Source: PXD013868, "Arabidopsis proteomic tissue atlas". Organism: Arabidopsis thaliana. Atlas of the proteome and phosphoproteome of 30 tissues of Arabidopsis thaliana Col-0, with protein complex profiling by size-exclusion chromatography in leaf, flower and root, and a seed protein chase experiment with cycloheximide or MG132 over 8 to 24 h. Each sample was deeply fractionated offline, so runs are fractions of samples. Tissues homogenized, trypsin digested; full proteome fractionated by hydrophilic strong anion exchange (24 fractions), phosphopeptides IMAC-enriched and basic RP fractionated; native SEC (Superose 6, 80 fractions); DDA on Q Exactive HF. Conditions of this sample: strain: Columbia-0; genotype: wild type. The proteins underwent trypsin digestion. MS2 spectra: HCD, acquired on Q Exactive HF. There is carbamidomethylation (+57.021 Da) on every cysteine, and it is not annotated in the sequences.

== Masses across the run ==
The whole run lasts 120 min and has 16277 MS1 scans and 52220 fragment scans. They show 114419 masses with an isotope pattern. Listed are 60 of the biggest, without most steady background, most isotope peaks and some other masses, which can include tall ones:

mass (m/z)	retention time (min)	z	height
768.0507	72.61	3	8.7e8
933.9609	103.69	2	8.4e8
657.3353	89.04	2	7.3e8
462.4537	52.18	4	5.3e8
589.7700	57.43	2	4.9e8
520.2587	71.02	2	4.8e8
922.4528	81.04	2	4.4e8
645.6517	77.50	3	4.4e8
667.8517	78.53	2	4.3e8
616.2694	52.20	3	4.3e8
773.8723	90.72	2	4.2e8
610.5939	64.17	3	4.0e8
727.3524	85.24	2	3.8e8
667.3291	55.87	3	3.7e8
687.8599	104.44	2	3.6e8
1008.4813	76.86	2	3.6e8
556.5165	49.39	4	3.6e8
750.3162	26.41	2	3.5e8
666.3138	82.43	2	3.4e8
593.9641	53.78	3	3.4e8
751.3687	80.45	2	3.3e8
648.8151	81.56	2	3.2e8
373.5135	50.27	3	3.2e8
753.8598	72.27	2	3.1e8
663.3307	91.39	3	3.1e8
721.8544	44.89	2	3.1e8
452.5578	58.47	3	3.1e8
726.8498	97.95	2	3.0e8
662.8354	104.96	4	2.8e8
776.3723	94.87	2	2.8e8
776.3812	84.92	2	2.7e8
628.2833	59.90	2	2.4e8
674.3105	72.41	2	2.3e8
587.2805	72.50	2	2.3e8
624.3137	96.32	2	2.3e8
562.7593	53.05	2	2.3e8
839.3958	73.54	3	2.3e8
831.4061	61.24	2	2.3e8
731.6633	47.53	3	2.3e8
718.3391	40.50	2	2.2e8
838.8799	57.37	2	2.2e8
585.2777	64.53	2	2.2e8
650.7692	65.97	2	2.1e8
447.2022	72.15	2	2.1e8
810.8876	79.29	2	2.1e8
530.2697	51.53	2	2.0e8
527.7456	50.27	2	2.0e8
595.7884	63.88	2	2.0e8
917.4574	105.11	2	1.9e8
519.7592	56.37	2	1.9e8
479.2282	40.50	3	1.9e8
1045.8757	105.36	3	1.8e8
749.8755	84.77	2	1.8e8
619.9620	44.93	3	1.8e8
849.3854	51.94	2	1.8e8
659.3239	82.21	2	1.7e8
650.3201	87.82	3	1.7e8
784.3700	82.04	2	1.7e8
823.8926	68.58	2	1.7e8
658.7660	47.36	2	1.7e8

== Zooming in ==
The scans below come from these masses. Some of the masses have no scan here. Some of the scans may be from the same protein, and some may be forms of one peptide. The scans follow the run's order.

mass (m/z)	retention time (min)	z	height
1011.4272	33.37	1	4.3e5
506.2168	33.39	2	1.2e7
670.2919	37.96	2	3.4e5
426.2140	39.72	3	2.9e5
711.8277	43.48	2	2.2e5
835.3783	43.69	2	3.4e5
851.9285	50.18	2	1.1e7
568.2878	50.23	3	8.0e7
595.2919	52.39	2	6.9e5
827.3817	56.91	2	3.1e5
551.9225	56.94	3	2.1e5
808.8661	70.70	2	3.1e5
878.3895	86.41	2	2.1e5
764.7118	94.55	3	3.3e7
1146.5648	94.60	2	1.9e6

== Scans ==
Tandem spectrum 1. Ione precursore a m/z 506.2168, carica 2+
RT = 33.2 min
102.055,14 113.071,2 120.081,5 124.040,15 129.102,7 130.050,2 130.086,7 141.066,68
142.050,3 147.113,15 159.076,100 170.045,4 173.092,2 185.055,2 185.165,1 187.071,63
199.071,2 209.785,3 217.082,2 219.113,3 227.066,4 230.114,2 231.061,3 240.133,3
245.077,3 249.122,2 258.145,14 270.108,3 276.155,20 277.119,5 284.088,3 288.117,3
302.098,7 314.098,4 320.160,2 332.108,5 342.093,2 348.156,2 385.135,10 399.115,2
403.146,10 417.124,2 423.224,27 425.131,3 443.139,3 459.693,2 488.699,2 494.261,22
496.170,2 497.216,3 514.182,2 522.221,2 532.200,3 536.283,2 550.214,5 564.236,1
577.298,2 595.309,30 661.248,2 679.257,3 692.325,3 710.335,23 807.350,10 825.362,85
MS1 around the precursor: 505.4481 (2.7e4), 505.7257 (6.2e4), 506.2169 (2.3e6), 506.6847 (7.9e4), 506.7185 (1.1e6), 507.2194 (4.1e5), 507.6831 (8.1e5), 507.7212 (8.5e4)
Explained peaks:
a2: 159.076
y7: 825.362
b2: 187.071
y5: 595.309
y3: 423.224
y6: 710.335
y4: 494.261
y2: 276.155
y1: 147.113
immonium E: 102.055
y2-H2O: 258.145
int(DDTA): 403.146
y7-H2O: 807.350
b3: 302.098
y1-H2O: 129.102
y1-NH3: 130.086
int(FE): 277.119
int(DDT): 332.108
immonium F: 120.081
int(DDT-H2O): 314.098
int(ED-H2O): 227.066
int(DD): 231.061
b3-H2O: 284.088
precursor-H2O++: 497.216
int(DTA): 288.117
int(DTA-H2O): 270.108
y6-H2O: 692.325
int(AF): 219.113
int(ED): 245.077
y5-H2O: 577.298
b4-H2O: 399.115
int(DT-H2O): 199.071
b4: 417.124
int(DT): 217.082
int(FE-CO): 249.122
int(TA): 173.092
int(AFE): 348.156
int(TAF): 320.160
Rank 1: GEDDTAFEK
Chance of being right: 0.99

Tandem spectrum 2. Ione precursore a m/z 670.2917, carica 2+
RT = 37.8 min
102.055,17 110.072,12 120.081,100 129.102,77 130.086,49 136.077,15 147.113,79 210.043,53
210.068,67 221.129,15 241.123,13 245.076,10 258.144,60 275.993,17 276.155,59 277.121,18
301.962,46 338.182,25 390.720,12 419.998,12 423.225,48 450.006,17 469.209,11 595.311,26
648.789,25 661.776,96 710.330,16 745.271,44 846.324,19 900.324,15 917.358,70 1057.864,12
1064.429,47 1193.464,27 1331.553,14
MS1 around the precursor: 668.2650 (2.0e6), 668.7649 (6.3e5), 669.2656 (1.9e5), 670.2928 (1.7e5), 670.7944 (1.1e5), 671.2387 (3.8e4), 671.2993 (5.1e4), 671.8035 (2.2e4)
Compared with scan 1, this peptide measures about 328.15 Da heavier. Recurring here: scan 1's y1, y2, y3, y5 and y6. Moved by the same mass: that scan's b4 to 745.271 (b6 here).
Explained peaks:
immonium F: 120.081
precursor-NH3++: 661.776
y1: 147.113
y1-H2O: 129.102
b8: 917.358
y2-H2O: 258.144
y2: 276.155
y1-NH3: 130.086
y3: 423.225
b9: 1064.429
b6: 745.271
b10: 1193.464
y5: 595.311
b7: 846.324
int(FE): 277.121
immonium E: 102.055
y6: 710.330
b8-NH3: 900.324
int(ED): 245.076
Rank 1: [Carbamyl]-ERGEDDTAFEK
Chance of being right: 0.70

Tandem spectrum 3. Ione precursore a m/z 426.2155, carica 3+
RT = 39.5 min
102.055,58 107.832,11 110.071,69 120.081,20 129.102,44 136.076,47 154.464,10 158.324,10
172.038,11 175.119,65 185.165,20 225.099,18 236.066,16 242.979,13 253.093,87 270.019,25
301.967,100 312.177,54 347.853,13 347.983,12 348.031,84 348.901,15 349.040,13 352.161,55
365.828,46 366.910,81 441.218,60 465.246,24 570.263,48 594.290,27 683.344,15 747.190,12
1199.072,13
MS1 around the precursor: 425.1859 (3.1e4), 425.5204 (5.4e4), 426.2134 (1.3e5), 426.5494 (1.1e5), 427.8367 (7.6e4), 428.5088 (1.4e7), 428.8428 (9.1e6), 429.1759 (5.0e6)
Explained peaks:
b2: 253.093
immonium H: 110.071
y1: 175.119
y3: 441.218
immonium E: 102.055
b3: 352.161
y2: 312.177
y4: 570.263
b5: 594.290
b4: 465.246
a2: 225.099
y5: 683.344
Rank 1: DHVIELEEHR
Chance of being right: 0.99

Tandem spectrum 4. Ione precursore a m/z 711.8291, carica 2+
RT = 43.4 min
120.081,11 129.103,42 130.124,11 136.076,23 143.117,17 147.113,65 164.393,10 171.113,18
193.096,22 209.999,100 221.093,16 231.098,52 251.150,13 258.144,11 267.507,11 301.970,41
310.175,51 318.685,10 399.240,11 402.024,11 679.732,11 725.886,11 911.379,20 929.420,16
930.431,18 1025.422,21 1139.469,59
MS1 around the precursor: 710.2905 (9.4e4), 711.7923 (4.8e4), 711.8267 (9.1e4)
Explained peaks:
y1: 147.113
y9: 1139.469
y2: 310.175
y1-H2O: 129.103
immonium Y: 136.076
y8: 1025.422
y7: 911.379
b2: 171.113
a2: 143.117
Rank 1: LGINNDNNEEYK
Chance of being right: 0.99

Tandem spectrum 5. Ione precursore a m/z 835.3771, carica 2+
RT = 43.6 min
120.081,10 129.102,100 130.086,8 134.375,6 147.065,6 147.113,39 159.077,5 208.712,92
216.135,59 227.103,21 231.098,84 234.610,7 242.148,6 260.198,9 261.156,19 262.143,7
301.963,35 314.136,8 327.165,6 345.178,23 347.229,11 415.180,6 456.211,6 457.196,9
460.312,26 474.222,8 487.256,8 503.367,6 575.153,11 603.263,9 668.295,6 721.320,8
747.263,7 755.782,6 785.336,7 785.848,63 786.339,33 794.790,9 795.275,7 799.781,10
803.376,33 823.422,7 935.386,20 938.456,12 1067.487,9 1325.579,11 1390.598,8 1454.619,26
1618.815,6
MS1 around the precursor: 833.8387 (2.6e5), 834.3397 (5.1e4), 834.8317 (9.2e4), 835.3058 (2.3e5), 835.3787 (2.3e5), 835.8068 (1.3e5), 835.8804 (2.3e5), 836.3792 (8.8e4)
Explained peaks:
y1-H2O: 129.102
b2: 216.135
y1: 147.113
precursor-CH4SO++: 803.376
y4: 460.312
y12: 1454.619
b3: 345.178
y8: 938.456
y11: 1325.579
y3: 347.229
b5: 603.263
y9: 1067.487
b4-NH3: 457.196
y2: 260.198
b4: 474.222
y1-NH3: 130.086
y7: 823.422
b3-H2O: 327.165
b4-H2O: 456.211
Rank 1: SKEEEEDTM[Oxidation]DLSIK
Chance of being right: 0.99

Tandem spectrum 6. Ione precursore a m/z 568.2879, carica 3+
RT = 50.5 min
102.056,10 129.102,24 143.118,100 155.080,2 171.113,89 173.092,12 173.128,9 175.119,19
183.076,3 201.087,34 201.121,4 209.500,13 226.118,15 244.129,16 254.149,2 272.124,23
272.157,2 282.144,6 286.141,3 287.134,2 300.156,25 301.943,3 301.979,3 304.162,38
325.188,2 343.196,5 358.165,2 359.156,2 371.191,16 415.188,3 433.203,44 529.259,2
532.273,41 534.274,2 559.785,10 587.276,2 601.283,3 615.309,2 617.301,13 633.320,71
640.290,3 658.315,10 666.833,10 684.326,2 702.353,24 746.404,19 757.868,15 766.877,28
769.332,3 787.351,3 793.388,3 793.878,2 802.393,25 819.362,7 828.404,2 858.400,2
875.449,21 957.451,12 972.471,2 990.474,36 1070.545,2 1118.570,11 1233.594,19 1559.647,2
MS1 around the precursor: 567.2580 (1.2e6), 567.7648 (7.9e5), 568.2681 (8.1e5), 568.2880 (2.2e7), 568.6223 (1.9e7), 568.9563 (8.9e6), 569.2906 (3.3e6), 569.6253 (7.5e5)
Explained peaks:
a2: 143.118
b2: 171.113
y5: 633.320
y3: 433.203
y4: 532.273
y2: 304.162
y8: 990.474
int(AE): 201.087
y13++: 766.877
y14++: 802.393
b3: 300.156
y12++: 702.353
int(AEA): 272.124
y7: 875.449
y6: 746.404
y10: 1233.594
y1: 175.119
int(DK): 244.129
b4: 371.191
y13-H2O++: 757.868
y10++: 617.301
b9: 957.451
int(AE-CO): 173.092
y9: 1118.570
immonium E: 102.056
y9++: 559.785
y11++: 666.833
b3-H2O: 282.144
a4: 343.196
int(AE-H2O): 183.076
y14-H2O++: 793.388
int(AVD): 286.141
a3: 272.157
y8-H2O: 972.471
b8: 828.404
int(DKD): 359.156
b10: 1070.545
y2-NH3: 287.134
y5-H2O: 615.309
y14-NH3++: 793.878
Rank 1: VAEAVDKDELTVEER
Chance of being right: 0.99

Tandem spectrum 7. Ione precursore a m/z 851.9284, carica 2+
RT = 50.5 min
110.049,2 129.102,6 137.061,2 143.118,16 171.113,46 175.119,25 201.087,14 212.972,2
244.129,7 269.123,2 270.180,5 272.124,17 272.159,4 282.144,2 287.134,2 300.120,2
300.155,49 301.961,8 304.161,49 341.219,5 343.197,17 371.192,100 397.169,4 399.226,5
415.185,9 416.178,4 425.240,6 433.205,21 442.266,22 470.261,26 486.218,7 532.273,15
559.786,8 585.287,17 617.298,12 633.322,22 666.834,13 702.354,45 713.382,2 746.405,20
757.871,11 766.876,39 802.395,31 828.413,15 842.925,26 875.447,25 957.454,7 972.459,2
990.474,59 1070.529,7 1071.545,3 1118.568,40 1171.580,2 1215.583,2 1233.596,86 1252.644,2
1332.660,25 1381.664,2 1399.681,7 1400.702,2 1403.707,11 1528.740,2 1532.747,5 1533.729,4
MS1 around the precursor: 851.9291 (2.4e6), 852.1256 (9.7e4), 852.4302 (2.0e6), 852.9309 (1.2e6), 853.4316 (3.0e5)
The same neutral mass as scan 6, at another charge and at about the same time. Shared peaks include that scan's y9, y9++, y10, y10++, y11++, y12++, y13++ and y14++.
Explained peaks:
b4: 371.192
y10: 1233.596
y8: 990.474
y2: 304.161
b3: 300.155
b2: 171.113
y12++: 702.354
y9: 1118.568
y13++: 766.876
y14++: 802.395
precursor-H2O++: 842.925
b5: 470.261
y11: 1332.660
y1: 175.119
y7: 875.447
a5: 442.266
y5: 633.322
y3: 433.205
y6: 746.405
a4: 343.197
int(AEA): 272.124
b6: 585.287
a2: 143.118
b8: 828.413
y4: 532.273
int(AE): 201.087
y11++: 666.834
y10++: 617.298
y13-H2O++: 757.871
y12: 1403.707
int(EAVD): 415.185
y9++: 559.786
b9: 957.454
b10: 1070.529
int(DK): 244.129
y13: 1532.747
a3: 272.159
y3-NH3: 416.178
b7: 713.382
y10-H2O: 1215.583
b14: 1528.740
b3-H2O: 282.144
b12-H2O: 1252.644
b11: 1171.580
y2-NH3: 287.134
y8-H2O: 972.459
Rank 1: VAEAVDKDELTVEER
Chance of being right: 0.99

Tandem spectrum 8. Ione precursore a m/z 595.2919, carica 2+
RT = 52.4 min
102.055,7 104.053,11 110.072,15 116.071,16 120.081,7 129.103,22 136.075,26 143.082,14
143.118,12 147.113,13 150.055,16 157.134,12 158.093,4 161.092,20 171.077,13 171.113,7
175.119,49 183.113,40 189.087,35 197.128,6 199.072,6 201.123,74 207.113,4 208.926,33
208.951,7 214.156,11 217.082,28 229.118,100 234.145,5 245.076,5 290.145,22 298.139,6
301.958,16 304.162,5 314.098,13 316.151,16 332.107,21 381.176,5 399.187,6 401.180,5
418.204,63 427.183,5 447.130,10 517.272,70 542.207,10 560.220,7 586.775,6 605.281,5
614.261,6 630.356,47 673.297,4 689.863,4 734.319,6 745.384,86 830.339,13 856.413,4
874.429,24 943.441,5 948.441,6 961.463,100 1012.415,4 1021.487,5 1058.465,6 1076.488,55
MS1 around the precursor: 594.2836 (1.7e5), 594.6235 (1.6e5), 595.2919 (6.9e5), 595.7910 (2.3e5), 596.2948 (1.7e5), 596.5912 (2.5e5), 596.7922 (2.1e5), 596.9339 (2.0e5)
Explained peaks:
b2: 229.118
y8: 961.463
y6: 745.384
a2: 201.123
y4: 517.272
y3: 418.204
y9: 1076.488
y1: 175.119
y5: 630.356
int(SE-CO): 189.087
int(SE): 217.082
y7: 874.429
y2: 290.145
int(DSE): 332.107
b3: 316.151
int(DSE-H2O): 314.098
b5-H2O: 542.207
b5: 560.220
immonium E: 102.055
int(SE-H2O): 199.072
b3-H2O: 298.139
precursor-NH3++: 586.775
y9-H2O: 1058.465
int(ED): 245.076
y8-H2O: 943.441
y3-NH3: 401.180
b4-H2O: 427.183
y7-H2O: 856.413
b6: 673.297
y1-NH3: 158.093
Rank 1: LDSEDLVQDR
Chance of being right: 0.90

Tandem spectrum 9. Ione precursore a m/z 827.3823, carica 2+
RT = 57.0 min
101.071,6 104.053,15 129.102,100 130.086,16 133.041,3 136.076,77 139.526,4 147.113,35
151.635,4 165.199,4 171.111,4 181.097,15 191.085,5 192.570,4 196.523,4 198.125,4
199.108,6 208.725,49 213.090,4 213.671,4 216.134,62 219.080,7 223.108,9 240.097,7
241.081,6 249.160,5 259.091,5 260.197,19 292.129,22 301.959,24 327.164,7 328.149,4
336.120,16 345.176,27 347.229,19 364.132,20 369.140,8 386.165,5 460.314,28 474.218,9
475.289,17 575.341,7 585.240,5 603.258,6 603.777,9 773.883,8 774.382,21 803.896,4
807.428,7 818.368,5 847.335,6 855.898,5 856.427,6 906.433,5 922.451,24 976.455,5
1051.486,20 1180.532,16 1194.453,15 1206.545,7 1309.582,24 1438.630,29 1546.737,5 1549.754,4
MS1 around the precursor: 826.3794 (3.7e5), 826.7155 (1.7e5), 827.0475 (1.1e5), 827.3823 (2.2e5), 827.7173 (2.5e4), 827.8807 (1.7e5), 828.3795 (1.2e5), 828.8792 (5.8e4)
Relative to scan 5, this peptide measures about 15.99 Da lighter. The peaks in common include that scan's b2, b3, b4, b5, y1, y2, y3 and y4. Shifted by that mass: scan 5's y7 to 807.428, y8 to 922.451, y9 to 1051.486, y11 to 1309.582, y12 to 1438.630.
Explained peaks:
y1-H2O: 129.102
b2: 216.134
y1: 147.113
y12: 1438.630
y4: 460.314
b3: 345.176
y11: 1309.582
y8: 922.451
y9: 1051.486
y2: 260.197
y3: 347.229
y1-NH3: 130.086
y10: 1180.532
immonium M: 104.053
b10: 1194.453
b4: 474.218
y7: 807.428
y5: 575.341
b3-H2O: 327.164
b5: 603.258
int(EE-H2O): 241.081
b7: 847.335
b2-NH3: 199.108
precursor-H2O++: 818.368
int(EE): 259.091
b2-H2O: 198.125
b3-NH3: 328.149
Rank 1: SKEEEEDTMDLSIK
Chance of being right: 0.99

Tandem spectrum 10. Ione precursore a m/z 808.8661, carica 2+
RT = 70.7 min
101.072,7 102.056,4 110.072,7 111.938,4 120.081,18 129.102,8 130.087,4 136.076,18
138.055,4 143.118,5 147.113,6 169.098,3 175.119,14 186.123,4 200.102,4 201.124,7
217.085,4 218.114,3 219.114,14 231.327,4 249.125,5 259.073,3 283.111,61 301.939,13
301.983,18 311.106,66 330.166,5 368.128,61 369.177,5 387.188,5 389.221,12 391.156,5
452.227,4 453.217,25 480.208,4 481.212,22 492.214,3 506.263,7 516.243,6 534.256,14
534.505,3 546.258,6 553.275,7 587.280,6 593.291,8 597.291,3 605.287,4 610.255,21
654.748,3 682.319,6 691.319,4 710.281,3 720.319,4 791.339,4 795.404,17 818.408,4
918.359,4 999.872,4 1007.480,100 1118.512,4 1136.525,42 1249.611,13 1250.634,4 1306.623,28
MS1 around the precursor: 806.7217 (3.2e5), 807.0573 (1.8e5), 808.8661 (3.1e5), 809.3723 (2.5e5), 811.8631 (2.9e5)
Explained peaks:
y8: 1007.480
b2: 311.106
a2: 283.111
b3: 368.128
y9: 1136.525
y11: 1306.623
a4: 453.217
b4: 481.212
b5: 610.255
immonium Y: 136.076
y6: 795.404
y1: 175.119
y10: 1249.611
y4: 553.275
y5: 682.319
b5-CH4SO: 546.258
y3: 452.227
immonium E: 102.056
y9-H2O: 1118.512
Rank 1: M[Oxidation]YGIEPDLETYNR
Chance of being right: 0.99

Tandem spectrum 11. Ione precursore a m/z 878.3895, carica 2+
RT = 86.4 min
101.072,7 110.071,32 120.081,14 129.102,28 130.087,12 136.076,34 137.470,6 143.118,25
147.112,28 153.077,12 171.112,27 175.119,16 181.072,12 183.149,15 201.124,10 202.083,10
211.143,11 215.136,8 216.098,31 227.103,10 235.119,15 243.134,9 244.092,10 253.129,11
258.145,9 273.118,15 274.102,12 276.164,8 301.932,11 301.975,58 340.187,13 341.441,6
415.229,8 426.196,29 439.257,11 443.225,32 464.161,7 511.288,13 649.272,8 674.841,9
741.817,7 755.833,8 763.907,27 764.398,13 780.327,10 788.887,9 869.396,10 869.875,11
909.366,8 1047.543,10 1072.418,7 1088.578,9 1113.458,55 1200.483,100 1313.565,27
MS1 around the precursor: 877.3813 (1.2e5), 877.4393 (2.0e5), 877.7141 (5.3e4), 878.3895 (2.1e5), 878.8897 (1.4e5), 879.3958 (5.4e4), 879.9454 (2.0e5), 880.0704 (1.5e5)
Explained peaks:
y10: 1200.483
y9: 1113.458
b5: 443.225
b5-NH3: 426.196
y11: 1313.565
b2: 171.112
a2: 143.118
y1: 175.119
int(SNA): 273.118
immonium F: 120.081
precursor-NH3++: 869.875
y6: 780.327
int(LS): 201.124
precursor-H2O++: 869.396
int(SN): 202.083
b3: 258.145
y7: 909.366
y2: 276.164
a5: 415.229
y5: 649.272
Rank 1: GLSNALSGFEMDEETR
Chance of being right: 0.90

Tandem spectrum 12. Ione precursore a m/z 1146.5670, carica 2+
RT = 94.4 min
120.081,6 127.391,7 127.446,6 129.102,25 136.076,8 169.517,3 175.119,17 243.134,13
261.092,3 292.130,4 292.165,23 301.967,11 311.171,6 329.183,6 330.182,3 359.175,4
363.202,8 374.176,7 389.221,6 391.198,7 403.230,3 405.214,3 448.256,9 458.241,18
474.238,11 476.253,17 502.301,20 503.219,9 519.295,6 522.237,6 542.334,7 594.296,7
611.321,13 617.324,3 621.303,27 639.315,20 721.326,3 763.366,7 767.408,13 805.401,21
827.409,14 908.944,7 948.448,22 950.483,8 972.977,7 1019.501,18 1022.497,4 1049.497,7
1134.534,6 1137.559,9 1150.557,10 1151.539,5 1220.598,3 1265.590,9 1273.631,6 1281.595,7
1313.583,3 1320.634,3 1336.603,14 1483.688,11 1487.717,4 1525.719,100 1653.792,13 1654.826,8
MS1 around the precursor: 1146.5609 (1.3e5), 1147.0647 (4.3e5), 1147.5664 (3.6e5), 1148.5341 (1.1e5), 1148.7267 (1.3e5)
Explained peaks:
y13: 1525.719
b6-H2O: 621.303
int(YK): 292.165
y7: 805.401
y4: 502.301
b6: 639.315
b5-H2O: 458.241
y9: 1019.501
y1: 175.119
b5: 476.253
y14++: 827.409
a6: 611.321
y14: 1653.792
b7: 767.408
a5: 448.256
precursor-H2O++: 1137.559
int(AYK): 363.202
immonium Y: 136.076
y17++: 972.977
y13++: 763.366
y15++: 908.944
y11: 1281.595
int(VGAY): 391.198
y10: 1134.534
immonium F: 120.081
b11: 1273.631
int(TVGA): 329.183
int(YKP): 389.221
int(GAY): 292.130
b13: 1487.717
y18++: 1022.497
b4: 405.214
b3-H2O: 330.182
y3: 403.230
y5: 617.324
Rank 1: FTVGAYKPFFDVDTSDVVER
Chance of being right: 0.99

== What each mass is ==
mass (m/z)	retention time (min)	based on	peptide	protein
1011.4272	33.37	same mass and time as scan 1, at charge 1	GEDDTAFEK	RHD3 (or a close relative)
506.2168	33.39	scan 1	GEDDTAFEK	RHD3 (or a close relative)
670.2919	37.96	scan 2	[Carbamyl]-ERGEDDTAFEK (uncertain)	RHD3 (or a close relative), if the peptide is right
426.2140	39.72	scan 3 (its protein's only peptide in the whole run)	DHVIELEEHR	PHYL1.1 (rests on one peptide)
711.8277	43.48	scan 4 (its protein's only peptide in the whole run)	LGINNDNNEEYK	Uncharacterized protein (A0A654EF97) (rests on one peptide)
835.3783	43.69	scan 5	SKEEEEDTM[Oxidation]DLSIK	At1g24800
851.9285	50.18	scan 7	VAEAVDKDELTVEER	GRF4
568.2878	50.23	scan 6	VAEAVDKDELTVEER	GRF4
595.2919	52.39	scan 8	LDSEDLVQDR	PDP2
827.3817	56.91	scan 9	SKEEEEDTMDLSIK	At1g24800
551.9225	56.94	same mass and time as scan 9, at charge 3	SKEEEEDTMDLSIK	At1g24800
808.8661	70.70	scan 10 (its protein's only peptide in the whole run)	M[Oxidation]YGIEPDLETYNR	At1g11630 (or a close relative) (rests on one peptide)
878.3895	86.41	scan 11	GLSNALSGFEMDEETR	RHD3
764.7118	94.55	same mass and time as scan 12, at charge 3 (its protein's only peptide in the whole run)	FTVGAYKPFFDVDTSDVVER	Protein YIP (A0A384K8E3) (rests on one peptide)
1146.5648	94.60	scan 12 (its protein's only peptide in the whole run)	FTVGAYKPFFDVDTSDVVER	Protein YIP (A0A384K8E3) (rests on one peptide)

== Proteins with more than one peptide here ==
- Scans 1 and 11: 2 peptides of Protein ROOT HAIR DEFECTIVE 3 (RHD3, P93042). These scans cover residues 104-112 and 498-513 of its 802 residues. 1 of the peptides could also come from a close relative. Scan 2 may belong here too.